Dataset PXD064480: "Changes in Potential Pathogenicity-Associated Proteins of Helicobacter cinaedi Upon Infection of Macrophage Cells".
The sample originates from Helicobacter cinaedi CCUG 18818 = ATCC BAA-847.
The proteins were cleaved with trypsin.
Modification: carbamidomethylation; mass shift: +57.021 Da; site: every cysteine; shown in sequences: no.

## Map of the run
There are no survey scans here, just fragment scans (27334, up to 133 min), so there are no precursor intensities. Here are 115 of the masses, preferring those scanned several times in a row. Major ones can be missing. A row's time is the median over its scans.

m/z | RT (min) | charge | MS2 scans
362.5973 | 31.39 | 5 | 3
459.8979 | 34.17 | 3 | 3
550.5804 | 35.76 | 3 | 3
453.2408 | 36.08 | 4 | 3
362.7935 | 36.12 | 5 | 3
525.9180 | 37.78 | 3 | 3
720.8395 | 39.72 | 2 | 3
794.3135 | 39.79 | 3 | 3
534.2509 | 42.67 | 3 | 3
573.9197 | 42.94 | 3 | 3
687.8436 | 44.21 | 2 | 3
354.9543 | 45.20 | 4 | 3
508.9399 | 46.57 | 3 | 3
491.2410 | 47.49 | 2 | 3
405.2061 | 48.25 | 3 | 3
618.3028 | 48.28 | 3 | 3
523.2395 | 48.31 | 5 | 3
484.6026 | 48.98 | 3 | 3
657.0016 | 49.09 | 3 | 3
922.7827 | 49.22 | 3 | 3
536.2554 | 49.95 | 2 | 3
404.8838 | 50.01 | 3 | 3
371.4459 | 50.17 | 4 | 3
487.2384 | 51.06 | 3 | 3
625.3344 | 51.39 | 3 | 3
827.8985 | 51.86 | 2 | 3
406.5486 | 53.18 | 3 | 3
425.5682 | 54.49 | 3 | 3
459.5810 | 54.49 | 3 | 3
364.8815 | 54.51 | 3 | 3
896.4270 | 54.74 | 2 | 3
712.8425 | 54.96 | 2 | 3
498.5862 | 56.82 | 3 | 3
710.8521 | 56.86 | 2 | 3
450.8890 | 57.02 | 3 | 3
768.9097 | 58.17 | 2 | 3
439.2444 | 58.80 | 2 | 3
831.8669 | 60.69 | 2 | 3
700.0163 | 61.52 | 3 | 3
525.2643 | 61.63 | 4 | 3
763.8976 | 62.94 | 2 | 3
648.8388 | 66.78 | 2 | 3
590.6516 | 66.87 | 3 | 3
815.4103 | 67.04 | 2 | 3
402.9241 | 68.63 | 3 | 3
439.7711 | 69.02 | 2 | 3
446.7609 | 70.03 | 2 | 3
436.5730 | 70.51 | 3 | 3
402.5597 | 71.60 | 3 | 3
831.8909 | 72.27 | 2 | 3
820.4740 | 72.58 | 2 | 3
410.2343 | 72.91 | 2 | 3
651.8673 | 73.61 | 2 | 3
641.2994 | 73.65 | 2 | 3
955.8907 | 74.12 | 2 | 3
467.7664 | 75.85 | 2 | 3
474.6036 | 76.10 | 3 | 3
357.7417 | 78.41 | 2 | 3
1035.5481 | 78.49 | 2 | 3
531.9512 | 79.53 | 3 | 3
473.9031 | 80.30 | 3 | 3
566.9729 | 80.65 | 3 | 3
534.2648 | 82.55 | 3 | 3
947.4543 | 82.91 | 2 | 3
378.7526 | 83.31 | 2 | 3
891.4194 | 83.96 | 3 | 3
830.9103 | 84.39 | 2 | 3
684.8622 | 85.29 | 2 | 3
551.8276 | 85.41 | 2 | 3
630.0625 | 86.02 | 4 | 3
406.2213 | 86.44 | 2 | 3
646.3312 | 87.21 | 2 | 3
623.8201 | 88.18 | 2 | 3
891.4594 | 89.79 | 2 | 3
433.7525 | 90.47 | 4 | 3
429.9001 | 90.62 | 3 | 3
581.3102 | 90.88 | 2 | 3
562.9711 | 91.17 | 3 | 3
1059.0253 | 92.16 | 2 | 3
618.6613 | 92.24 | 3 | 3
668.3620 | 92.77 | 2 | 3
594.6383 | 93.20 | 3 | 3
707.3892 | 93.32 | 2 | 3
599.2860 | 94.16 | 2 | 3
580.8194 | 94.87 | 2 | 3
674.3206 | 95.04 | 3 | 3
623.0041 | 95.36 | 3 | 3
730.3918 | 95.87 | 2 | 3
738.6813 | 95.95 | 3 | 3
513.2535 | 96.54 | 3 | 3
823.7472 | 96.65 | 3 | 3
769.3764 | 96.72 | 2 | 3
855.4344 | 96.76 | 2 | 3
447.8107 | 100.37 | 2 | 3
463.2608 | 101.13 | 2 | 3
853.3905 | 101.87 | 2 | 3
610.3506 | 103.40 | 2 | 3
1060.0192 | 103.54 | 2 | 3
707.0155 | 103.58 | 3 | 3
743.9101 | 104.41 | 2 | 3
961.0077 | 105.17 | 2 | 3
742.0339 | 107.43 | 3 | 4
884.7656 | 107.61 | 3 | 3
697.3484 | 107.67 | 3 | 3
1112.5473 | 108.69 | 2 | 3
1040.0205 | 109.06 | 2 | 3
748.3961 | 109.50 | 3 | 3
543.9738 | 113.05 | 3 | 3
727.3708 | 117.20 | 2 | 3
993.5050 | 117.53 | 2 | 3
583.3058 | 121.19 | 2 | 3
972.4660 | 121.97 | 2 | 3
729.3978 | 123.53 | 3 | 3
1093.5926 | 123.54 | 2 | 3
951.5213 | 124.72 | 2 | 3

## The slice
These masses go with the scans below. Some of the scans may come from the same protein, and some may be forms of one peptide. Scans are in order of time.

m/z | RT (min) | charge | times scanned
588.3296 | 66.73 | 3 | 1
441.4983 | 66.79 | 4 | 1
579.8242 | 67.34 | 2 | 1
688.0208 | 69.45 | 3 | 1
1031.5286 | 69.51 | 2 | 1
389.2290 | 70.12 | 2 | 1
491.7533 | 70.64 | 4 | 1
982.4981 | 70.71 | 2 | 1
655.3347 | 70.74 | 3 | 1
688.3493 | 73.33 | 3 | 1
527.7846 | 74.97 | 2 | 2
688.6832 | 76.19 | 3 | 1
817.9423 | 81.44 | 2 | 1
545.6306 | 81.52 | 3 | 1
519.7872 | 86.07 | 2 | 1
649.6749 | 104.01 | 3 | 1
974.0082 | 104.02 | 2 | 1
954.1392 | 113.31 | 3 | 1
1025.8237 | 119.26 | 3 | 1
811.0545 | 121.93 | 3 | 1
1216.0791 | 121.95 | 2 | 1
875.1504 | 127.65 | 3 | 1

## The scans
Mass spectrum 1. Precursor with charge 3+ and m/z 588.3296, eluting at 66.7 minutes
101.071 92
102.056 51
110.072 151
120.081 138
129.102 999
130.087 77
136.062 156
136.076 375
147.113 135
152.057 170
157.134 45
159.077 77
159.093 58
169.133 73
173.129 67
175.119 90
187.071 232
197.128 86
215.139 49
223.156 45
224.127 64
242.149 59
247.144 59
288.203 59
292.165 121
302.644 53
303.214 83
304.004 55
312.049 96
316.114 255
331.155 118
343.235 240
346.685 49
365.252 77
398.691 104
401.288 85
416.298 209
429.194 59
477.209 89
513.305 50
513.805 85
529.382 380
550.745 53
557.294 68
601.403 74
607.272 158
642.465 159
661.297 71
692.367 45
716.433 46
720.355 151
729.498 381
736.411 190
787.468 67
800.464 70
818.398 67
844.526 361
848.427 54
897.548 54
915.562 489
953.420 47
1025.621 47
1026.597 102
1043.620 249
Assignment: YKGEEIQADSLLLRK [confident]
Protein: Molybdopterin molybdenumtransferase (moeA_2, A0AAI8MNR8)
Assigned peaks: {"147.113": "y1+", "303.214": "y2+", "416.298": "y3+", "529.382": "y4+", "642.465": "y5+", "729.498": "y6+", "365.252": "y6++", "844.526": "y7+", "915.562": "y8+", "1043.620": "y9+", "736.411": "y13++", "800.464": "y14++", "292.165": "b2+", "607.272": "b5+", "720.355": "b6+", "129.102": "y1-H2O+", "130.087": "y1-NH3+", "897.548": "y8-H2O+", "1026.597": "y9-NH3+", "513.305": "y9-H2O++", "513.805": "y9-NH3++", "159.077": "internal-GE-CO", "187.071": "internal-GE", "242.149": "internal-IQ", "316.114": "internal-GEE", "101.071": "immonium Q", "102.056": "immonium E", "136.076": "immonium Y"}

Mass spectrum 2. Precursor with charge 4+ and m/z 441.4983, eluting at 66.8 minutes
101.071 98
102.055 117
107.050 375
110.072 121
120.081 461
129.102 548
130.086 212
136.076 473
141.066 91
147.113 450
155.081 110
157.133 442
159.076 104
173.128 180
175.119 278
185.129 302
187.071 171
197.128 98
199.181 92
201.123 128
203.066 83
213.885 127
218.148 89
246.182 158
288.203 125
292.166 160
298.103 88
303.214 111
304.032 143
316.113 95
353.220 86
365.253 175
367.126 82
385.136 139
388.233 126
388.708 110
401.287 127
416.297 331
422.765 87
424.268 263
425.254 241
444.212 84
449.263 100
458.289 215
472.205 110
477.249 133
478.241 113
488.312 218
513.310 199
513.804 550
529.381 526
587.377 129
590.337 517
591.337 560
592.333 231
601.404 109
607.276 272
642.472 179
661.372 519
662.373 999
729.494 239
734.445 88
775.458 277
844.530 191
Same neutral mass as scan 1, at another charge and at about the same time. Shared peaks include scan 1's y1+, y2+, y3+, y4+, y5+, y6+, y6++ and y7+.
Assignment: YKGEEIQADSLLLRK [confident]
Protein: Molybdopterin molybdenumtransferase (moeA_2, A0AAI8MNR8)
Assigned peaks: {"147.113": "y1+", "303.214": "y2+", "416.297": "y3+", "529.381": "y4+", "642.472": "y5+", "729.494": "y6+", "365.253": "y6++", "844.530": "y7+", "422.765": "y7++", "458.289": "y8++", "292.166": "b2+", "607.276": "b5+", "129.102": "y1-H2O+", "130.086": "y1-NH3+", "513.310": "y9-H2O++", "513.804": "y9-NH3++", "298.103": "internal-GEE-H2O", "316.113": "internal-GEE", "444.212": "internal-KGEE", "101.071": "immonium Q", "102.055": "immonium E", "136.076": "immonium Y"}

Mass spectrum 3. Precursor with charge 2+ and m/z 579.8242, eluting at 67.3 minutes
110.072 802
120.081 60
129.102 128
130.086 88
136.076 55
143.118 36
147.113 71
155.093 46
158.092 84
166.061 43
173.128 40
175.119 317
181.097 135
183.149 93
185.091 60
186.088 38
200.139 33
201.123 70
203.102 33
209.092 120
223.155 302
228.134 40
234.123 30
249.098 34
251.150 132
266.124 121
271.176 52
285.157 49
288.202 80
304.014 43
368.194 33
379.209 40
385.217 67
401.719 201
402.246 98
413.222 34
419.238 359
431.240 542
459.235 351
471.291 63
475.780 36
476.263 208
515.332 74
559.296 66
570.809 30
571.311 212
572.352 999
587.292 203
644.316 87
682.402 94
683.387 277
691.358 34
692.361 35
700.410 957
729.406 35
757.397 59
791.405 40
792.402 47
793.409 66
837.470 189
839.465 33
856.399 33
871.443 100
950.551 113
Assignment: [-17.0265]-QPLHQGLNIR [confident]
Protein: Molybdopterin molybdenumtransferase (moeA_2, A0AAI8MNR8)
Assigned peaks: {"175.119": "y1+", "288.202": "y2+", "402.246": "y3+", "515.332": "y4+", "572.352": "y5+", "700.410": "y6+", "837.470": "y7+", "419.238": "y7++", "950.551": "y8+", "475.780": "y8++", "209.092": "b2+", "459.235": "b4+", "587.292": "b5+", "644.316": "b6+", "757.397": "b7+", "871.443": "b8+", "158.092": "y1-NH3+", "271.176": "y2-NH3+", "385.217": "y3-NH3+", "683.387": "y6-NH3+", "181.097": "a2+", "431.240": "a4+", "559.296": "a5+", "729.406": "a7+", "571.311": "prec-NH3++", "186.088": "internal-QG", "200.139": "internal-LN-CO", "223.155": "internal-LH-CO", "228.134": "internal-LN", "251.150": "internal-LH", "266.124": "internal-HQ", "285.157": "internal-GLN", "379.209": "internal-LHQ", "476.263": "internal-PLHQ", "110.072": "immonium H"}

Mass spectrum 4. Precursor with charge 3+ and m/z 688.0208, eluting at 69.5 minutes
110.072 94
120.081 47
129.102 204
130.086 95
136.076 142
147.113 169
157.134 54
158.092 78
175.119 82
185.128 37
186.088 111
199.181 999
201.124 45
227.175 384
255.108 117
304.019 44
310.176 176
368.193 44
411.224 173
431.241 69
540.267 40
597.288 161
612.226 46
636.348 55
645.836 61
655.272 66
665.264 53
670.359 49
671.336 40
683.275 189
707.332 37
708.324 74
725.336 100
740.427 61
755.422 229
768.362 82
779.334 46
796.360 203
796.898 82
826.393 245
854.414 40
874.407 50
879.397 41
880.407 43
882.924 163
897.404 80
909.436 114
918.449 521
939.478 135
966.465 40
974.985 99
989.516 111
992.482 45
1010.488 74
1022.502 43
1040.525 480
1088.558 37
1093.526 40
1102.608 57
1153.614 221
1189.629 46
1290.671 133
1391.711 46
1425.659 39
Assignment: ILAGDNSTHITLTQGETYK [confident]
Protein: Molybdopterin molybdenumtransferase (moeA_2, A0AAI8MNR8)
Assigned peaks: {"147.113": "y1+", "310.176": "y2+", "411.224": "y3+", "540.267": "y4+", "597.288": "y5+", "826.393": "y7+", "939.478": "y8+", "1040.525": "y9+", "1153.614": "y10+", "1290.671": "y11+", "645.836": "y11++", "1391.711": "y12+", "796.898": "y14++", "854.414": "y15++", "882.924": "y16++", "918.449": "y17++", "974.985": "y18++", "227.175": "b2+", "671.336": "b7+", "909.436": "b9+", "129.102": "y1-H2O+", "130.086": "y1-NH3+", "707.332": "y6-H2O+", "708.324": "y6-NH3+", "874.407": "y16-NH3++", "966.465": "y18-NH3++", "199.181": "a2+", "157.134": "internal-LA-CO", "185.128": "internal-LA", "110.072": "immonium H", "136.076": "immonium Y"}
Further peaks fit a co-eluting peptide: NASLAYPQVHFK, charge 2, m/z 687.86; its peaks: b2+ 186.088, y3+ 431.241, y6+ 755.422, y8+ 989.516, y9+ 1102.608, y10+ 1189.629

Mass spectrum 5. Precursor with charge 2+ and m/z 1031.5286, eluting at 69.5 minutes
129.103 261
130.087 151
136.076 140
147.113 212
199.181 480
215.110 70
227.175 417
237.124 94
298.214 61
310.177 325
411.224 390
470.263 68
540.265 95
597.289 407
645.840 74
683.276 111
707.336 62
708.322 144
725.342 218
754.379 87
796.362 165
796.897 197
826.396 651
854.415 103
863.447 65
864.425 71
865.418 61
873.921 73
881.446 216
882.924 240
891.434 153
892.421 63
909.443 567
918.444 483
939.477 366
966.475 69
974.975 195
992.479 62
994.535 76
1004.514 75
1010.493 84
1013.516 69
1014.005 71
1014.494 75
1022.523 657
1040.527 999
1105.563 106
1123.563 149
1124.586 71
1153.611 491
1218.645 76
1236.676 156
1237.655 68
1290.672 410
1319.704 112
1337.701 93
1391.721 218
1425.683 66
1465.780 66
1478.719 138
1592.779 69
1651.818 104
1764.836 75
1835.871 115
The same neutral mass as scan 4, in a different charge state and at about the same time. The peaks in common include that scan's y11+, y11++, y12+, y14++, y15++, y16++, y17++ and y18++.
Assignment: ILAGDNSTHITLTQGETYK [confident]
Protein: Molybdopterin molybdenumtransferase (moeA_2, A0AAI8MNR8)
Assigned peaks: {"147.113": "y1+", "310.177": "y2+", "411.224": "y3+", "540.265": "y4+", "597.289": "y5+", "725.342": "y6+", "826.396": "y7+", "939.477": "y8+", "1040.527": "y9+", "1153.611": "y10+", "1290.672": "y11+", "645.840": "y11++", "1391.721": "y12+", "1592.779": "y14+", "796.897": "y14++", "854.415": "y15++", "1764.836": "y16+", "882.924": "y16++", "1835.871": "y17+", "918.444": "y17++", "974.975": "y18++", "227.175": "b2+", "298.214": "b3+", "470.263": "b5+", "909.443": "b9+", "1022.523": "b10+", "1123.563": "b11+", "1236.676": "b12+", "1337.701": "b13+", "1465.780": "b14+", "1651.818": "b16+", "129.103": "y1-H2O+", "130.087": "y1-NH3+", "707.336": "y6-H2O+", "708.322": "y6-NH3+", "873.921": "y16-H2O++", "966.475": "y18-NH3++", "754.379": "b8-H2O+", "891.434": "b9-H2O+", "892.421": "b9-NH3+", "1004.514": "b10-H2O+", "1105.563": "b11-H2O+", "1218.645": "b12-H2O+", "1319.704": "b13-H2O+", "199.181": "a2+", "881.446": "a9+", "994.535": "a10+", "136.076": "immonium Y"}

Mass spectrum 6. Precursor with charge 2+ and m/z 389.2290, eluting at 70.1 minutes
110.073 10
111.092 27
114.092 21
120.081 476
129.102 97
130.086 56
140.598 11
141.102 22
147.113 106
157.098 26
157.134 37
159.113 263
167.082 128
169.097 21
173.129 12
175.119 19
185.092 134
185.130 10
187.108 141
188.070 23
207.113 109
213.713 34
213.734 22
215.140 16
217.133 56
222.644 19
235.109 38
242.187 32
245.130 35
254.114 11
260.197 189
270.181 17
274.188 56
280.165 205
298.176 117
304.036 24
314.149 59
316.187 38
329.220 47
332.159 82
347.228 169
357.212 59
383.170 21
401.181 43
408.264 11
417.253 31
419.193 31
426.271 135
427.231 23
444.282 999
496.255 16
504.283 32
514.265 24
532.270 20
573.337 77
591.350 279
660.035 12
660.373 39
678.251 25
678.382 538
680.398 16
Assignment: VSFPSLK [confident]
Protein: Molybdopterin molybdenumtransferase (moeA_2, A0AAI8MNR8)
Assigned peaks: {"147.113": "y1+", "260.197": "y2+", "347.228": "y3+", "444.282": "y4+", "222.644": "y4++", "591.350": "y5+", "678.382": "y6+", "187.108": "b2+", "129.102": "y1-H2O+", "130.086": "y1-NH3+", "242.187": "y2-H2O+", "329.220": "y3-H2O+", "426.271": "y4-H2O+", "573.337": "y5-H2O+", "660.373": "y6-H2O+", "169.097": "b2-H2O+", "159.113": "a2+", "157.098": "internal-PS-CO", "167.082": "internal-PS-H2O", "185.092": "internal-PS", "207.113": "internal-SF-CO", "217.133": "internal-FP-CO", "235.109": "internal-SF", "245.130": "internal-FP", "280.165": "internal-PSL-H2O", "298.176": "internal-PSL", "314.149": "internal-SFP-H2O", "332.159": "internal-SFP", "419.193": "internal-SFPS", "120.081": "immonium F"}

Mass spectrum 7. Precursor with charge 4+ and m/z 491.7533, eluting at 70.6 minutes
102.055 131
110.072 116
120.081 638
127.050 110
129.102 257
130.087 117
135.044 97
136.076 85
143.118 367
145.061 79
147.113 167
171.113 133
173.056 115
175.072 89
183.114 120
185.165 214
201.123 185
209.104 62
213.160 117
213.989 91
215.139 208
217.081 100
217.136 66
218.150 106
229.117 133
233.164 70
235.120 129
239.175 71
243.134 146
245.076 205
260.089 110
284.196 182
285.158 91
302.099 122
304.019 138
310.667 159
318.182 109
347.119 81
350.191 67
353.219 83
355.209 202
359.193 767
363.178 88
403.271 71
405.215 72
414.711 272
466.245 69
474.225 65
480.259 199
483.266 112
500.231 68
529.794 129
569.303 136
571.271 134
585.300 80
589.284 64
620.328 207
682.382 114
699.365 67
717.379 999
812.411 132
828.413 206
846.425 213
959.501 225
Assignment: IGIFSSGDEVIEPHQHAK [confident]
Protein: Molybdopterin molybdenumtransferase (moeA_2, A0AAI8MNR8)
Assigned peaks: {"147.113": "y1+", "218.150": "y2+", "355.209": "y3+", "483.266": "y4+", "620.328": "y5+", "310.667": "y5++", "717.379": "y6+", "359.193": "y6++", "846.425": "y7+", "959.501": "y8+", "480.259": "y8++", "529.794": "y9++", "171.113": "b2+", "284.196": "b3+", "129.102": "y1-H2O+", "130.087": "y1-NH3+", "201.123": "y2-NH3+", "466.245": "y4-NH3+", "828.413": "y7-H2O+", "414.711": "y7-H2O++", "585.300": "y10-H2O++", "143.118": "a2+", "127.050": "internal-SG-H2O", "145.061": "internal-SG", "173.056": "internal-GD", "175.072": "internal-SS", "185.165": "internal-VI-CO", "209.104": "internal-HA", "213.160": "internal-VI", "215.139": "internal-IE-CO", "217.081": "internal-DE-CO", "229.117": "internal-EV", "235.120": "internal-PH", "243.134": "internal-IE", "245.076": "internal-DE", "260.089": "internal-SGD", "302.099": "internal-GDE", "318.182": "internal-GIF", "347.119": "internal-SSGD", "363.178": "internal-PHQ", "405.215": "internal-GIFS", "474.225": "internal-HQHA", "571.271": "internal-PHQHA", "102.055": "immonium E", "110.072": "immonium H", "120.081": "immonium F"}

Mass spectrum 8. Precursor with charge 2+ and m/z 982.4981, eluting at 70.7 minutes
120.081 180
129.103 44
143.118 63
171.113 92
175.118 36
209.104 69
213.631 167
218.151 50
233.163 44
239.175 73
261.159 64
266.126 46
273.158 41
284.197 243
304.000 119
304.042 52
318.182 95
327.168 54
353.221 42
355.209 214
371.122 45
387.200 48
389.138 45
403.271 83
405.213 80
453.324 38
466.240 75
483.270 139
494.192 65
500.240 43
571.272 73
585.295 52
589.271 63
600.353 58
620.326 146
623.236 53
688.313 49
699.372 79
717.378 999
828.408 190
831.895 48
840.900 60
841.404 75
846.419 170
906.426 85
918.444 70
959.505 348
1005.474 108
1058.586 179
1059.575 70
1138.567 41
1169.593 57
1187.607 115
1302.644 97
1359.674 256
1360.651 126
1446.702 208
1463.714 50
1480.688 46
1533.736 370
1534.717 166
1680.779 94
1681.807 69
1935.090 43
The same neutral mass as scan 7, at another charge and at about the same time. Shared peaks include scan 7's b3+, y2+, y3+, y4+, y5+, y6+, y7+ and y8+.
Assignment: IGIFSSGDEVIEPHQHAK [confident]
Protein: Molybdopterin molybdenumtransferase (moeA_2, A0AAI8MNR8)
Assigned peaks: {"218.151": "y2+", "355.209": "y3+", "483.270": "y4+", "620.326": "y5+", "717.378": "y6+", "846.419": "y7+", "959.505": "y8+", "1058.586": "y9+", "1187.607": "y10+", "1302.644": "y11+", "1359.674": "y12+", "1446.702": "y13+", "1533.736": "y14+", "1680.779": "y15+", "840.900": "y15++", "171.113": "b2+", "284.197": "b3+", "906.426": "b9+", "1005.474": "b10+", "129.103": "y1-H2O+", "466.240": "y4-NH3+", "828.408": "y7-H2O+", "1169.593": "y10-H2O+", "831.895": "y15-H2O++", "1463.714": "b14-H2O+", "143.118": "a2+", "209.104": "internal-HA", "233.163": "internal-IF-CO", "261.159": "internal-IF", "266.126": "internal-HQ", "318.182": "internal-GIF", "405.213": "internal-GIFS", "500.240": "internal-PHQH", "571.272": "internal-PHQHA", "120.081": "immonium F", "841.404": "y15++ iso1"}

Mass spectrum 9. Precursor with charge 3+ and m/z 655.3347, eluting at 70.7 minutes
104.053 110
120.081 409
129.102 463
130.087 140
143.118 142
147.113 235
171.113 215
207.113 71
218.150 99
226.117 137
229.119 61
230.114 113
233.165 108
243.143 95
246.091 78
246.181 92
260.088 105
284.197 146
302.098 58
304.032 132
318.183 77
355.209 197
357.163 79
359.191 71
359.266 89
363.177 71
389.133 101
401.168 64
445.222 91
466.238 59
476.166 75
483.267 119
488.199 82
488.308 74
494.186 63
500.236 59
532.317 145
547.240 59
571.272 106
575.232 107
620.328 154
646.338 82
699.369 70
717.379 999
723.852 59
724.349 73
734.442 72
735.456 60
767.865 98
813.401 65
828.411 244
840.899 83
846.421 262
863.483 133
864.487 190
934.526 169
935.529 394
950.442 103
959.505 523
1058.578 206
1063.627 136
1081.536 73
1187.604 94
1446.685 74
The same neutral mass as scan 8, in a different charge state and at about the same time. Recurring here: scan 8's y5+, y6+, y7+, y8+, y9+, y10+, y13+ and y15++.
Assignment: IGIFSSGDEVIEPHQHAK [confident]
Protein: Molybdopterin molybdenumtransferase (moeA_2, A0AAI8MNR8)
Assigned peaks: {"147.113": "y1+", "218.150": "y2+", "355.209": "y3+", "483.267": "y4+", "620.328": "y5+", "717.379": "y6+", "359.191": "y6++", "846.421": "y7+", "959.505": "y8+", "1058.578": "y9+", "1187.604": "y10+", "1446.685": "y13+", "723.852": "y13++", "840.899": "y15++", "171.113": "b2+", "284.197": "b3+", "129.102": "y1-H2O+", "130.087": "y1-NH3+", "466.238": "y4-NH3+", "828.411": "y7-H2O+", "143.118": "a2+", "229.119": "internal-EV", "260.088": "internal-SGD", "302.098": "internal-GDE", "318.183": "internal-GIF", "363.177": "internal-PHQ", "389.133": "internal-SGDE", "401.168": "internal-GDEV", "500.236": "internal-PHQH", "571.272": "internal-PHQHA", "120.081": "immonium F", "724.349": "y13++ iso1"}
Further peaks fit a co-eluting peptide: MNKAEFVELVK, charge 2, m/z 654.36; its peaks: b2+ 246.091, y2+ 246.181, y3+ 359.266, b4+ 445.222, y4+ 488.308, y6+ 734.442, y7+ 863.483, y8+ 934.526

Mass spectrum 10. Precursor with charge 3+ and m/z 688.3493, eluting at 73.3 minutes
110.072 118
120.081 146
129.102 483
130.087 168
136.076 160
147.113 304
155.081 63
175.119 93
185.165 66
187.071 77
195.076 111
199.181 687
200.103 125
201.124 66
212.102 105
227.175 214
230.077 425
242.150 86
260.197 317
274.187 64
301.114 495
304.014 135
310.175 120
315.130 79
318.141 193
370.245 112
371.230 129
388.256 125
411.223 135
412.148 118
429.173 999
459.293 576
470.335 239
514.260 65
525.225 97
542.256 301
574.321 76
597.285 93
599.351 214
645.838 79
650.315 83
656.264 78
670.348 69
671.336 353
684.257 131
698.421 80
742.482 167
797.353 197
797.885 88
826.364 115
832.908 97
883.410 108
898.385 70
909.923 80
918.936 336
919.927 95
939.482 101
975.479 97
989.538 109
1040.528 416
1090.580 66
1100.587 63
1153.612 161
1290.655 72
Relative to scan 5, this peptide measures about 0.98 Da heavier. Shared peaks include scan 5's y2+, y3+, y5+, y8+, y9+, y10+, y11+ and y11++. Moved by the same mass, divided by the ion's charge: scan 5's y16++ to 883.410, y17++ to 918.936, y18++ to 975.479.
Assignment: ILAGDN[+0.9840]STHITLTQGETYK [probable]
Protein: Molybdopterin molybdenumtransferase (moeA_2, A0AAI8MNR8)
Assigned peaks: {"147.113": "y1+", "310.175": "y2+", "411.223": "y3+", "597.285": "y5+", "939.482": "y8+", "1040.528": "y9+", "1153.612": "y10+", "1290.655": "y11+", "645.838": "y11++", "883.410": "y16++", "918.936": "y17++", "975.479": "y18++", "227.175": "b2+", "129.102": "y1-H2O+", "130.087": "y1-NH3+", "909.923": "y17-H2O++", "199.181": "a2+", "242.150": "internal-LAG", "315.130": "internal-QGE", "110.072": "immonium H", "136.076": "immonium Y"}

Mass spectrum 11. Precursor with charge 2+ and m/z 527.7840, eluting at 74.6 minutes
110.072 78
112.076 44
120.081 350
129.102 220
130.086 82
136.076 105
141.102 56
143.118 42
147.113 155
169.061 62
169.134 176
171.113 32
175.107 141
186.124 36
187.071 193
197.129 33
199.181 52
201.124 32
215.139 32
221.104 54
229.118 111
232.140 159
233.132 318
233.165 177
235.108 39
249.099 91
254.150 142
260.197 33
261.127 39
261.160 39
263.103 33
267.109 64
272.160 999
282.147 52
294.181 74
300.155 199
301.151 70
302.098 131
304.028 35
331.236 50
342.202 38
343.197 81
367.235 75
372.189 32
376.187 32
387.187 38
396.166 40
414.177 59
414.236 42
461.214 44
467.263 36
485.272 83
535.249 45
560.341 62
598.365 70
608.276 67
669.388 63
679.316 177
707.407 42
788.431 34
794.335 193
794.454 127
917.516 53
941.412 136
Assignment: M[+15.9949]ISFTQALK [confident]
Protein: Molybdopterin molybdenumtransferase (moeA_2, A0AAI8MNR8)
Assigned peaks: {"147.113": "y1+", "260.197": "y2+", "331.236": "y3+", "560.341": "y5+", "707.407": "y6+", "261.127": "b2+", "129.102": "y1-H2O+", "130.086": "y1-NH3+", "272.160": "y5-NH3++", "197.129": "b2-CH4SO+", "233.132": "a2+", "301.151": "internal-TQA", "414.236": "internal-TQAL", "120.081": "immonium F"}
Further peaks fit a co-eluting peptide: IFDAFNDGR, charge 2, m/z 527.75; its peaks: y2+ 232.140, b2+ 261.160, b3+ 376.187, y5+ 608.276, y6+ 679.316, y8+ 941.412

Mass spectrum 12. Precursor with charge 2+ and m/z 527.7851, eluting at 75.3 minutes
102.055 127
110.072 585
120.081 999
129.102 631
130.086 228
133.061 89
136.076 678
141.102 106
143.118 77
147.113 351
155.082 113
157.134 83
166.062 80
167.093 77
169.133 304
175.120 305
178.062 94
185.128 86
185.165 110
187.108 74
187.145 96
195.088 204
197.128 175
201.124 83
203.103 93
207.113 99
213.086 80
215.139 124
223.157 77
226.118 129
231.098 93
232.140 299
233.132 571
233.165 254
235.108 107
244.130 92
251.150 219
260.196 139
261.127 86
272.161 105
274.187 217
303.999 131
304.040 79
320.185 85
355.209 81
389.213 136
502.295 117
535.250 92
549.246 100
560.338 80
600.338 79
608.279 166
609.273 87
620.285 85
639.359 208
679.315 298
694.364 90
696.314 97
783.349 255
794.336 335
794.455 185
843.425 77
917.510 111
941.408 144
Same precursor as scan 11. Recurring here: scan 11's b2+, y1+, y2+ and y5+.
Assignment: M[+15.9949]ISFTQALK [confident]
Protein: Molybdopterin molybdenumtransferase (moeA_2, A0AAI8MNR8)
Assigned peaks: {"147.113": "y1+", "260.196": "y2+", "560.338": "y5+", "794.455": "y7+", "261.127": "b2+", "129.102": "y1-H2O+", "130.086": "y1-NH3+", "272.161": "y5-NH3++", "389.213": "y7-NH3++", "197.128": "b2-CH4SO+", "233.132": "a2+", "120.081": "immonium F"}

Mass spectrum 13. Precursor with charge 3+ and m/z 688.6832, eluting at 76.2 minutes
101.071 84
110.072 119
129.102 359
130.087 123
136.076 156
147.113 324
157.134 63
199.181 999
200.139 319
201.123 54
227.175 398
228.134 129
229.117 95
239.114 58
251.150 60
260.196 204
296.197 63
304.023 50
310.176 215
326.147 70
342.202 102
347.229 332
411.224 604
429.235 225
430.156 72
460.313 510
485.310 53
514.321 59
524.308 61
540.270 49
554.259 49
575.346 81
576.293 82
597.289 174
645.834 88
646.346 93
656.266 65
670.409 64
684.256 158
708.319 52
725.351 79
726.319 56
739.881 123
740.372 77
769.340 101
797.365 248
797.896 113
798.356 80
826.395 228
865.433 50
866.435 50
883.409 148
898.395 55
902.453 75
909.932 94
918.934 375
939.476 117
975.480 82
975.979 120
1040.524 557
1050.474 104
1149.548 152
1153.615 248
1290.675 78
Assignment: ILAGDN[+0.9840]STHITLTQGETYK at M+1 [probable]
Protein: Molybdopterin molybdenumtransferase (moeA_2, A0AAI8MNR8)
Assigned peaks: {"147.113": "y1+", "310.176": "y2+", "411.224": "y3+", "540.270": "y4+", "597.289": "y5+", "725.351": "y6+", "826.395": "y7+", "939.476": "y8+", "1040.524": "y9+", "1153.615": "y10+", "1290.675": "y11+", "645.834": "y11++", "739.881": "y13++", "883.409": "y16++", "918.934": "y17++", "975.480": "y18++", "227.175": "b2+", "129.102": "y1-H2O+", "130.087": "y1-NH3+", "708.319": "y6-NH3+", "909.932": "y17-H2O++", "554.259": "b11-NH3++", "199.181": "a2+", "239.114": "internal-TH", "251.150": "internal-HI", "326.147": "internal-STH", "101.071": "immonium Q", "110.072": "immonium H", "136.076": "immonium Y", "975.979": "y18++ iso1"}

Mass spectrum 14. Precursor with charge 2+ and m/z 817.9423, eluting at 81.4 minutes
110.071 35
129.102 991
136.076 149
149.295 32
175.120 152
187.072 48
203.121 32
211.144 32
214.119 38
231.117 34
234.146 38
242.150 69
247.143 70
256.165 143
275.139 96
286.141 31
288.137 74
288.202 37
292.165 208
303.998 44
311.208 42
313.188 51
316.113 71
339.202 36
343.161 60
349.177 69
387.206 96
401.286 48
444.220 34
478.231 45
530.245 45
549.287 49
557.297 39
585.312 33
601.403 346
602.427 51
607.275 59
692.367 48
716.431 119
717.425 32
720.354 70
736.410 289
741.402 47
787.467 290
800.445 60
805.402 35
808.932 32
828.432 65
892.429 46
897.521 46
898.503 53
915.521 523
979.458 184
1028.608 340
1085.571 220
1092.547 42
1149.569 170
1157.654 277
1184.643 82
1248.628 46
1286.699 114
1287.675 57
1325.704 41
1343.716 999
Against scan 2, this peptide measures about 128.09 Da lighter. The peaks in common include that scan's b2+ and b5+. Shifted by that mass: that scan's y2+ to 175.120 (y1+ here), y3+ to 288.202 (y2+ here), y4+ to 401.286 (y3+ here), y6+ to 601.403 (y5+ here), y7+ to 716.431 (y6+ here).
Assignment: YKGEEIQADSLLLR [confident]
Protein: Molybdopterin molybdenumtransferase (moeA_2, A0AAI8MNR8)
Assigned peaks: {"175.120": "y1+", "288.202": "y2+", "401.286": "y3+", "601.403": "y5+", "716.431": "y6+", "787.467": "y7+", "915.521": "y8+", "1028.608": "y9+", "1157.654": "y10+", "1286.699": "y11+", "1343.716": "y12+", "736.410": "y13++", "292.165": "b2+", "478.231": "b4+", "607.275": "b5+", "720.354": "b6+", "897.521": "y8-H2O+", "898.503": "y8-NH3+", "1325.704": "y12-H2O+", "275.139": "b2-NH3+", "808.932": "prec-H2O++", "187.072": "internal-GE", "242.150": "internal-IQ", "313.188": "internal-IQA", "316.113": "internal-GEE", "136.076": "immonium Y"}
Further peaks fit a co-eluting peptide: VGVMVGISSGANVAM[+15.9949]AR, charge 2, m/z 817.92; its peaks: b3+ 256.165, b4+ 387.206, y8+ 805.402, y9+ 892.429, y10+ 979.458, y11+ 1092.547, y12+ 1149.569, y13+ 1248.628

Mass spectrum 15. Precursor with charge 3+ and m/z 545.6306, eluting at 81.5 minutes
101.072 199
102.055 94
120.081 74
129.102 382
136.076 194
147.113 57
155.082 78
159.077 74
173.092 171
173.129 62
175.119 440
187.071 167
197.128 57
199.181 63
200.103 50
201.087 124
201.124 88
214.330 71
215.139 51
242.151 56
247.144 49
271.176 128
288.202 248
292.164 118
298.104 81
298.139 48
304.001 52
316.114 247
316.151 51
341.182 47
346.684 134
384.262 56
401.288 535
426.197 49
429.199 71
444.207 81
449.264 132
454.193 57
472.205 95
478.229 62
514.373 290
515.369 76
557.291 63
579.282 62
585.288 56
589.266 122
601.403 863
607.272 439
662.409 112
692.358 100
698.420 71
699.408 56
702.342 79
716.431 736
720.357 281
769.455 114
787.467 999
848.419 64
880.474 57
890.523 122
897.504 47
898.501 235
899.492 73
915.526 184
Same neutral mass as scan 14, in a different charge state and at about the same time. Recurring here: scan 14's b6+, y1+, y2+, y3+, y5+, y6+, y7+ and y8+.
Assignment: YKGEEIQADSLLLR [confident]
Protein: Molybdopterin molybdenumtransferase (moeA_2, A0AAI8MNR8)
Assigned peaks: {"175.119": "y1+", "288.202": "y2+", "401.288": "y3+", "514.373": "y4+", "601.403": "y5+", "716.431": "y6+", "787.467": "y7+", "915.526": "y8+", "292.164": "b2+", "478.229": "b4+", "607.272": "b5+", "720.357": "b6+", "848.419": "b7+", "271.176": "y2-NH3+", "384.262": "y3-NH3+", "698.420": "y6-H2O+", "699.408": "y6-NH3+", "769.455": "y7-H2O+", "898.501": "y8-NH3+", "449.264": "y8-H2O++", "589.266": "b5-H2O+", "702.342": "b6-H2O+", "692.358": "a6+", "159.077": "internal-GE-CO", "173.129": "internal-SL-CO", "187.071": "internal-GE", "200.103": "internal-QA", "201.124": "internal-SL", "242.151": "internal-IQ", "298.104": "internal-GEE-H2O", "298.139": "internal-DSL-H2O", "316.114": "internal-GEE", "316.151": "internal-DSL", "429.199": "internal-GEEI", "444.207": "internal-KGEE", "101.072": "immonium Q", "102.055": "immonium E", "136.076": "immonium Y"}

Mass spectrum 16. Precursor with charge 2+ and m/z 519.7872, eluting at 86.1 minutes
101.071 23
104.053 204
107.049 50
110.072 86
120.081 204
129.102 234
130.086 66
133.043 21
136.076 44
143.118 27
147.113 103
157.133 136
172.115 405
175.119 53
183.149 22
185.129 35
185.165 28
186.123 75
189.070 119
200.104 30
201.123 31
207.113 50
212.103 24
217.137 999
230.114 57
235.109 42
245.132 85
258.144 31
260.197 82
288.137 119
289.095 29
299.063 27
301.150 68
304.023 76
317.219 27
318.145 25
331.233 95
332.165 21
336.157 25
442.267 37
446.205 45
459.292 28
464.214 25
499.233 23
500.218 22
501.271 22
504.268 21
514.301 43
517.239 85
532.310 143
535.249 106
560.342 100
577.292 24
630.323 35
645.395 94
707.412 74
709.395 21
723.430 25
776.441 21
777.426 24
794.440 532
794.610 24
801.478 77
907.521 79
Against scan 11, this peptide measures about 15.99 Da lighter. The peaks in common include that scan's y1+, y2+, y3+, y5+ and y6+. Shifted by that mass: that scan's b2+ to 245.132.
Assignment: MISFTQALK [confident]
Protein: Molybdopterin molybdenumtransferase (moeA_2, A0AAI8MNR8)
Assigned peaks: {"147.113": "y1+", "260.197": "y2+", "331.233": "y3+", "459.292": "y4+", "560.342": "y5+", "707.412": "y6+", "794.440": "y7+", "907.521": "y8+", "245.132": "b2+", "332.165": "b3+", "129.102": "y1-H2O+", "130.086": "y1-NH3+", "442.267": "y4-NH3+", "217.137": "a2+", "157.133": "internal-AL-CO", "185.129": "internal-AL", "200.104": "internal-QA", "201.123": "internal-IS", "207.113": "internal-SF-CO", "212.103": "internal-TQ-H2O", "230.114": "internal-TQ", "235.109": "internal-SF", "301.150": "internal-TQA", "318.145": "internal-SFT-H2O", "336.157": "internal-SFT", "464.214": "internal-SFTQ", "101.071": "immonium Q", "104.053": "immonium M", "120.081": "immonium F"}

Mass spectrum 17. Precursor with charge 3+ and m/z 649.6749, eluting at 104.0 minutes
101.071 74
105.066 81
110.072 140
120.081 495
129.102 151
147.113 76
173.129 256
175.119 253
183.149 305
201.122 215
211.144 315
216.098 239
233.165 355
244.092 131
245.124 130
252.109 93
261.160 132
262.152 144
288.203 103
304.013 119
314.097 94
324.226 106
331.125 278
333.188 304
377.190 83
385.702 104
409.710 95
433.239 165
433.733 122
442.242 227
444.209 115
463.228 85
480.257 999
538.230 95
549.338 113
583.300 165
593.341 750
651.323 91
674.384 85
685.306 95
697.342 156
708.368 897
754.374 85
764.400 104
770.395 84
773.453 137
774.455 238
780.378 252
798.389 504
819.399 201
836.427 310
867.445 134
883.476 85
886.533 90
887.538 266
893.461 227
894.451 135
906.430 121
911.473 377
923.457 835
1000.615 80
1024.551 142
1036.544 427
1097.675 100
Assignment: LFNAHNTILSQDIFASR [confident]
Protein: Molybdopterin molybdenumtransferase (moeA_2, A0AAI8MNR8)
Assigned peaks: {"175.119": "y1+", "262.152": "y2+", "333.188": "y3+", "480.257": "y4+", "593.341": "y5+", "708.368": "y6+", "836.427": "y7+", "923.457": "y8+", "1036.544": "y9+", "261.160": "b2+", "583.300": "b5+", "697.342": "b6+", "798.389": "b7+", "911.473": "b8+", "1024.551": "b9+", "245.124": "y2-NH3+", "463.228": "y4-NH3+", "819.399": "y7-NH3+", "409.710": "y7-H2O++", "906.430": "y8-NH3+", "780.378": "b7-H2O+", "893.461": "b8-H2O+", "894.451": "b8-NH3+", "233.165": "a2+", "770.395": "a7+", "883.476": "a8+", "216.098": "internal-NT", "244.092": "internal-QD", "252.109": "internal-HN", "331.125": "internal-SQD", "444.209": "internal-LSQD", "101.071": "immonium Q", "110.072": "immonium H", "120.081": "immonium F"}
Further peaks fit a co-eluting peptide: SIPLIVQISQAK, charge 2, m/z 648.90; its peaks: y1+ 147.113, b2+ 201.122, y4+ 433.239, y6+ 674.384, y7+ 773.453, y8+ 886.533

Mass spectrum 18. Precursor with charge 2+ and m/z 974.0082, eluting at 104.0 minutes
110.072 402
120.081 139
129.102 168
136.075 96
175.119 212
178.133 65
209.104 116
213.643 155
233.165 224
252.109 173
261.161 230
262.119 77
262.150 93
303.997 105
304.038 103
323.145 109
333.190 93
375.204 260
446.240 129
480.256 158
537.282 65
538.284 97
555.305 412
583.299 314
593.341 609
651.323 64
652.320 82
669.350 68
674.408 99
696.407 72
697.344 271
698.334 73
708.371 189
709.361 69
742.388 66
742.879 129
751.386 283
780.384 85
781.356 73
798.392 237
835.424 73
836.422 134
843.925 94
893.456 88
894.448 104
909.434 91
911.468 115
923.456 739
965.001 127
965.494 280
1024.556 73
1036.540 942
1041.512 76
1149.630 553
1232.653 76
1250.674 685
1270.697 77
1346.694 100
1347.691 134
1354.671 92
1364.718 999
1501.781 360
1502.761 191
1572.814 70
The same neutral mass as scan 17, at another charge and at about the same time. Shared peaks include that scan's y2+, y3+, y4+, y5+, y6+, y7+, y8+ and y9+.
Assignment: LFNAHNTILSQDIFASR [confident]
Protein: Molybdopterin molybdenumtransferase (moeA_2, A0AAI8MNR8)
Assigned peaks: {"175.119": "y1+", "262.150": "y2+", "333.190": "y3+", "480.256": "y4+", "593.341": "y5+", "708.371": "y6+", "836.422": "y7+", "923.456": "y8+", "1036.540": "y9+", "1149.630": "y10+", "1250.674": "y11+", "1364.718": "y12+", "1501.781": "y13+", "751.386": "y13++", "1572.814": "y14+", "843.925": "y15++", "261.161": "b2+", "375.204": "b3+", "446.240": "b4+", "583.299": "b5+", "697.344": "b6+", "798.392": "b7+", "911.468": "b8+", "1024.556": "b9+", "1354.671": "b12+", "1232.653": "y11-H2O+", "1346.694": "y12-H2O+", "1347.691": "y12-NH3+", "742.388": "y13-H2O++", "742.879": "y13-NH3++", "835.424": "y15-NH3++", "780.384": "b7-H2O+", "781.356": "b7-NH3+", "893.456": "b8-H2O+", "894.448": "b8-NH3+", "233.165": "a2+", "555.305": "a5+", "669.350": "a6+", "965.001": "prec-H2O++", "965.494": "prec-NH3++", "209.104": "internal-AH", "252.109": "internal-HN", "262.119": "internal-FN", "323.145": "internal-NAH", "110.072": "immonium H", "120.081": "immonium F"}

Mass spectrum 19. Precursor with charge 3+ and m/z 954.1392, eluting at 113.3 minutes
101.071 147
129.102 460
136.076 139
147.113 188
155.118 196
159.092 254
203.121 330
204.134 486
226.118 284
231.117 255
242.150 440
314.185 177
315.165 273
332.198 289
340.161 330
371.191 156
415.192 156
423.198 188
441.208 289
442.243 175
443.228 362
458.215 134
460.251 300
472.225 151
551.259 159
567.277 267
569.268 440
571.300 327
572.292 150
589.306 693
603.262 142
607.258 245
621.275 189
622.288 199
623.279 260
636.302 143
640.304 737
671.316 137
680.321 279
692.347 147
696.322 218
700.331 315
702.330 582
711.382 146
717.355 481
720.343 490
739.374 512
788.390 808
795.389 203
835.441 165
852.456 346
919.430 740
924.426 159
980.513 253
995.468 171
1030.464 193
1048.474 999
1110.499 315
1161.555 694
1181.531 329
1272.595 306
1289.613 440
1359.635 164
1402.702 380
Assignment: VMTGSMLPQNTQAVIQIEMAQEQQGK [confident]
Protein: Molybdopterin molybdenumtransferase (moeA_2, A0AAI8MNR8)
Assigned peaks: {"147.113": "y1+", "204.134": "y2+", "460.251": "y4+", "717.355": "y6+", "788.390": "y7+", "919.430": "y8+", "1048.474": "y9+", "1161.555": "y10+", "1289.613": "y11+", "1402.702": "y12+", "231.117": "b2+", "607.258": "b6+", "720.343": "b7+", "1359.635": "b13+", "129.102": "y1-H2O+", "314.185": "y3-H2O+", "315.165": "y3-NH3+", "442.243": "y4-H2O+", "443.228": "y4-NH3+", "700.331": "y6-NH3+", "1030.464": "y9-H2O+", "1272.595": "y11-NH3+", "636.302": "y11-H2O++", "702.330": "b7-H2O+", "203.121": "a2+", "692.347": "a7+", "226.118": "internal-PQ", "242.150": "internal-IQ", "340.161": "internal-PQN", "371.191": "internal-QIE", "415.192": "internal-NTQA", "441.208": "internal-PQNT", "569.268": "internal-PQNTQ", "640.304": "internal-PQNTQA", "101.071": "immonium Q"}
Further peaks fit a co-eluting peptide: SKPIYWSWACESALADAEVEYQEK, charge 3, m/z 954.11; its peaks: y4+ 567.277, y5+ 696.322, y6+ 795.389, y7+ 924.426, y8+ 995.468, y9+ 1110.499, y10+ 1181.531

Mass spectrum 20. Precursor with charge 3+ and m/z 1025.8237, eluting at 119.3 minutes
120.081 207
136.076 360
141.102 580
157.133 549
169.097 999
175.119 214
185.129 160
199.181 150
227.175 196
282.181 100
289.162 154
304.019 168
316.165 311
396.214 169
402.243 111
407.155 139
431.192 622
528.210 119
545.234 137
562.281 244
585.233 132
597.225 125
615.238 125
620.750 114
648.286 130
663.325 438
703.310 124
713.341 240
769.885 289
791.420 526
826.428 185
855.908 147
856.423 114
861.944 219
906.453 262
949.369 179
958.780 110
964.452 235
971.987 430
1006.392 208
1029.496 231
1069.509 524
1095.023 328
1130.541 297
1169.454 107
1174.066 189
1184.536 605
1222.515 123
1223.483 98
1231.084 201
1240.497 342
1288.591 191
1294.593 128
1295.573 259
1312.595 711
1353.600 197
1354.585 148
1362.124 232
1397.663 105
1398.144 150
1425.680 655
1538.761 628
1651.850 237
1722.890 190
Assignment: AIPAFDNSAMDGYAILLQDYDKTCINR [confident]
Protein: Molybdopterin molybdenumtransferase (moeA_2, A0AAI8MNR8)
Assigned peaks: {"175.119": "y1+", "289.162": "y2+", "402.243": "y3+", "562.281": "y4+", "663.325": "y5+", "791.420": "y6+", "396.214": "y6++", "906.453": "y7+", "1069.509": "y8+", "1184.536": "y9+", "1312.595": "y10+", "1425.680": "y11+", "713.341": "y11++", "1538.761": "y12+", "769.885": "y12++", "1651.850": "y13+", "826.428": "y13++", "1722.890": "y14+", "861.944": "y14++", "971.987": "y16++", "1029.496": "y17++", "1095.023": "y18++", "1130.541": "y19++", "1174.066": "y20++", "1231.084": "y21++", "1288.591": "y22++", "1362.124": "y23++", "964.452": "y25+++", "185.129": "b2+", "282.181": "b3+", "1294.593": "y10-H2O+", "1295.573": "y10-NH3+", "648.286": "y10-NH3++", "157.133": "a2+", "141.102": "internal-PA-CO", "169.097": "internal-PA", "199.181": "internal-IL-CO", "227.175": "internal-IL", "316.165": "internal-PAF", "407.155": "internal-QDY", "431.192": "internal-PAFD", "545.234": "internal-PAFDN", "120.081": "immonium F", "136.076": "immonium Y"}

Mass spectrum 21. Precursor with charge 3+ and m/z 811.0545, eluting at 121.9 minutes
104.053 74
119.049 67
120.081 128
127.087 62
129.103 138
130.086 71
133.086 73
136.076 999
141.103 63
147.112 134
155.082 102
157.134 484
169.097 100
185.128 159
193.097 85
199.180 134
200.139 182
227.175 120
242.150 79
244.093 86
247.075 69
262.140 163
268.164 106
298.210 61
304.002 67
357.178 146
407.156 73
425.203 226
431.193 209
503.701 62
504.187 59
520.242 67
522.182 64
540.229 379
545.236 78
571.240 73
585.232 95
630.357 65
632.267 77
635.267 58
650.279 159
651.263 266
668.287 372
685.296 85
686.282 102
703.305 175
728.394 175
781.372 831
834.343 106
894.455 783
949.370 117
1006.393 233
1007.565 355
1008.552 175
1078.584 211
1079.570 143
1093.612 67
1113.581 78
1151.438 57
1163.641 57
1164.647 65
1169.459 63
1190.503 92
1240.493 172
Compared with scan 20, this peptide measures about 644.31 Da lighter. Recurring here: that scan's b2+. Moved by the same mass: scan 20's y6+ to 147.112 (y1+ here), y7+ to 262.140 (y2+ here), y8+ to 425.203 (y3+ here), y9+ to 540.229 (y4+ here), y10+ to 668.287 (y5+ here).
Assignment: AIPAFDNSAMDGYAILLQDYDK [probable]
Protein: Molybdopterin molybdenumtransferase (moeA_2, A0AAI8MNR8)
Assigned peaks: {"147.112": "y1+", "262.140": "y2+", "425.203": "y3+", "540.229": "y4+", "668.287": "y5+", "781.372": "y6+", "894.455": "y7+", "1078.584": "y9+", "185.128": "b2+", "1190.503": "b12+", "129.103": "y1-H2O+", "130.086": "y1-NH3+", "650.279": "y5-H2O+", "651.263": "y5-NH3+", "157.134": "a2+", "141.103": "internal-PA-CO", "169.097": "internal-PA", "199.180": "internal-IL-CO", "227.175": "internal-IL", "242.150": "internal-LQ", "244.093": "internal-QD", "247.075": "internal-MD", "298.210": "internal-AIL", "357.178": "internal-LQD", "407.156": "internal-QDY", "431.193": "internal-PAFD", "520.242": "internal-LQDY", "522.182": "internal-QDYD", "545.236": "internal-PAFDN", "632.267": "internal-PAFDNS", "104.053": "immonium M", "120.081": "immonium F", "136.076": "immonium Y"}

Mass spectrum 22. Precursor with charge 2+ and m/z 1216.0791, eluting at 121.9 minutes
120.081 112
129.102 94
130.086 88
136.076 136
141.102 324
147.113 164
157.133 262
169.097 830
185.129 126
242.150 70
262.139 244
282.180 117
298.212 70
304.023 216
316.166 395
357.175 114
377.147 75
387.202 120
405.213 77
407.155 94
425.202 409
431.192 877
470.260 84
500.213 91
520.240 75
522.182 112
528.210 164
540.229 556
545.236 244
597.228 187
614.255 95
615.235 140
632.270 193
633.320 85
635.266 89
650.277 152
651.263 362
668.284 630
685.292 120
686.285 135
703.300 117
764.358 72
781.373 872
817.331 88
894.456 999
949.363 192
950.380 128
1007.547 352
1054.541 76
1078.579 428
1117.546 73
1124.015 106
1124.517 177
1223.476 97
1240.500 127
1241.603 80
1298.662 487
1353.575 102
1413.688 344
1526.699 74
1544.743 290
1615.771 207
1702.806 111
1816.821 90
Same neutral mass as scan 21, in a different charge state and at about the same time. Recurring here: that scan's y1+, y2+, y3+, y4+, y5+, y6+, y7+ and y9+.
Assignment: AIPAFDNSAMDGYAILLQDYDK [confident]
Protein: Molybdopterin molybdenumtransferase (moeA_2, A0AAI8MNR8)
Assigned peaks: {"147.113": "y1+", "262.139": "y2+", "425.202": "y3+", "540.229": "y4+", "668.284": "y5+", "781.373": "y6+", "894.456": "y7+", "1007.547": "y8+", "1078.579": "y9+", "1298.662": "y11+", "1413.688": "y12+", "1544.743": "y13+", "1615.771": "y14+", "1702.806": "y15+", "1124.015": "y20++", "185.129": "b2+", "282.180": "b3+", "1353.575": "b13+", "129.102": "y1-H2O+", "130.086": "y1-NH3+", "650.277": "y5-H2O+", "651.263": "y5-NH3+", "157.133": "a2+", "141.102": "internal-PA-CO", "169.097": "internal-PA", "242.150": "internal-LQ", "298.212": "internal-AIL", "316.166": "internal-PAF", "357.175": "internal-LQD", "377.147": "internal-FDN", "405.213": "internal-GYAI", "407.155": "internal-QDY", "431.192": "internal-PAFD", "470.260": "internal-LLQD", "520.240": "internal-LQDY", "522.182": "internal-QDYD", "545.236": "internal-PAFDN", "632.270": "internal-PAFDNS", "120.081": "immonium F", "136.076": "immonium Y", "1124.517": "y20++ iso1"}

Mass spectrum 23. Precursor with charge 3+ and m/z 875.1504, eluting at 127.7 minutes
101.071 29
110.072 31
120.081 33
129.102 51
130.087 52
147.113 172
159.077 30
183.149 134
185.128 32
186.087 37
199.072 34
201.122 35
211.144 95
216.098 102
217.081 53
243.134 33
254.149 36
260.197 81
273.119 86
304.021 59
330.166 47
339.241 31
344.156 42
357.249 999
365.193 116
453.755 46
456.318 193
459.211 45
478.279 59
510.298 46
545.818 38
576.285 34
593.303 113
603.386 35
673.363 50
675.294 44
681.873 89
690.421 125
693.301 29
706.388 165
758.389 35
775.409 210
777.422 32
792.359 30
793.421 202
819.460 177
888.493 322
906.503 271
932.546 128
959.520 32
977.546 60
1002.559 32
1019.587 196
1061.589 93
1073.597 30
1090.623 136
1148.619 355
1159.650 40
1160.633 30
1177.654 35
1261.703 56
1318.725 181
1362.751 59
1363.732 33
Assignment: LNHLDLSILASQGISEIESFVPLK [confident]
Protein: Molybdopterin molybdenumtransferase (moeA_2, A0AAI8MNR8)
Assigned peaks: {"147.113": "y1+", "260.197": "y2+", "357.249": "y3+", "456.318": "y4+", "603.386": "y5+", "690.421": "y6+", "819.460": "y7+", "932.546": "y8+", "1061.589": "y9+", "1148.619": "y10+", "1261.703": "y11+", "1318.725": "y12+", "365.193": "b3+", "478.279": "b4+", "593.303": "b5+", "706.388": "b6+", "793.421": "b7+", "906.503": "b8+", "453.755": "b8++", "1019.587": "b9+", "510.298": "b9++", "1090.623": "b10+", "545.818": "b10++", "1177.654": "b11+", "681.873": "b13++", "129.102": "y1-H2O+", "130.087": "y1-NH3+", "339.241": "y3-H2O+", "775.409": "b7-H2O+", "888.493": "b8-H2O+", "1002.559": "b9-NH3+", "1159.650": "b11-H2O+", "1160.633": "b11-NH3+", "673.363": "b13-NH3++", "159.077": "internal-AS", "183.149": "internal-PL-CO", "185.128": "internal-LA", "186.087": "internal-QG", "199.072": "internal-SE-H2O", "201.122": "internal-LS", "211.144": "internal-PL", "216.098": "internal-SQ", "217.081": "internal-SE", "243.134": "internal-EI", "273.119": "internal-SQG", "330.166": "internal-ISE", "344.156": "internal-ASQG", "459.211": "internal-SEIE", "101.071": "immonium Q", "110.072": "immonium H", "120.081": "immonium F"}

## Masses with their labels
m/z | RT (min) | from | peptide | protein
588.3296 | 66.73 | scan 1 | YKGEEIQADSLLLRK | Molybdopterin molybdenumtransferase (A0AAI8MNR8)
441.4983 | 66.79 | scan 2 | YKGEEIQADSLLLRK | Molybdopterin molybdenumtransferase (A0AAI8MNR8)
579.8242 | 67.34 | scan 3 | [-17.0265]-QPLHQGLNIR | Molybdopterin molybdenumtransferase (A0AAI8MNR8)
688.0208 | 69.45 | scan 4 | ILAGDNSTHITLTQGETYK | Molybdopterin molybdenumtransferase (A0AAI8MNR8)
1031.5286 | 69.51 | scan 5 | ILAGDNSTHITLTQGETYK | Molybdopterin molybdenumtransferase (A0AAI8MNR8)
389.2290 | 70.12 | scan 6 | VSFPSLK | Molybdopterin molybdenumtransferase (A0AAI8MNR8)
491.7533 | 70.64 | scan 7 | IGIFSSGDEVIEPHQHAK | Molybdopterin molybdenumtransferase (A0AAI8MNR8)
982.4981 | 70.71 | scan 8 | IGIFSSGDEVIEPHQHAK | Molybdopterin molybdenumtransferase (A0AAI8MNR8)
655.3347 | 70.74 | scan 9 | IGIFSSGDEVIEPHQHAK | Molybdopterin molybdenumtransferase (A0AAI8MNR8)
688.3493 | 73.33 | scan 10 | ILAGDN[+0.9840]STHITLTQGETYK | Molybdopterin molybdenumtransferase (A0AAI8MNR8)
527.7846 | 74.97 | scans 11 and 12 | M[+15.9949]ISFTQALK | Molybdopterin molybdenumtransferase (A0AAI8MNR8)
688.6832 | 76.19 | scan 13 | ILAGDN[+0.9840]STHITLTQGETYK at M+1 | Molybdopterin molybdenumtransferase (A0AAI8MNR8)
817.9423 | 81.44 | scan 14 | YKGEEIQADSLLLR | Molybdopterin molybdenumtransferase (A0AAI8MNR8)
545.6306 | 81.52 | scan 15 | YKGEEIQADSLLLR | Molybdopterin molybdenumtransferase (A0AAI8MNR8)
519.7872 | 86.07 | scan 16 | MISFTQALK | Molybdopterin molybdenumtransferase (A0AAI8MNR8)
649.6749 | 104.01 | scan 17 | LFNAHNTILSQDIFASR | Molybdopterin molybdenumtransferase (A0AAI8MNR8)
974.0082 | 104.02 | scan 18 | LFNAHNTILSQDIFASR | Molybdopterin molybdenumtransferase (A0AAI8MNR8)
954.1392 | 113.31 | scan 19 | VMTGSMLPQNTQAVIQIEMAQEQQGK | Molybdopterin molybdenumtransferase (A0AAI8MNR8)
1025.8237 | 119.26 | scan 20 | AIPAFDNSAMDGYAILLQDYDKTCINR | Molybdopterin molybdenumtransferase (A0AAI8MNR8)
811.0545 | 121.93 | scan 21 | AIPAFDNSAMDGYAILLQDYDK | Molybdopterin molybdenumtransferase (A0AAI8MNR8)
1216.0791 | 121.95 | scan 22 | AIPAFDNSAMDGYAILLQDYDK | Molybdopterin molybdenumtransferase (A0AAI8MNR8)
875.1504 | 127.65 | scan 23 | LNHLDLSILASQGISEIESFVPLK | Molybdopterin molybdenumtransferase (A0AAI8MNR8)

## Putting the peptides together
- Scans 1, 2, 3, 4, 5, 6, 7, 8, 9, 10, 11, 12, 13, 14, 15, 16, 17, 18, 19, 20, 21, 22 and 23: 12 peptides of Molybdopterin molybdenumtransferase (moeA_2, A0AAI8MNR8). These scans cover residues 1-9, 25-68, 71-147 and 151-192 of its 411 residues.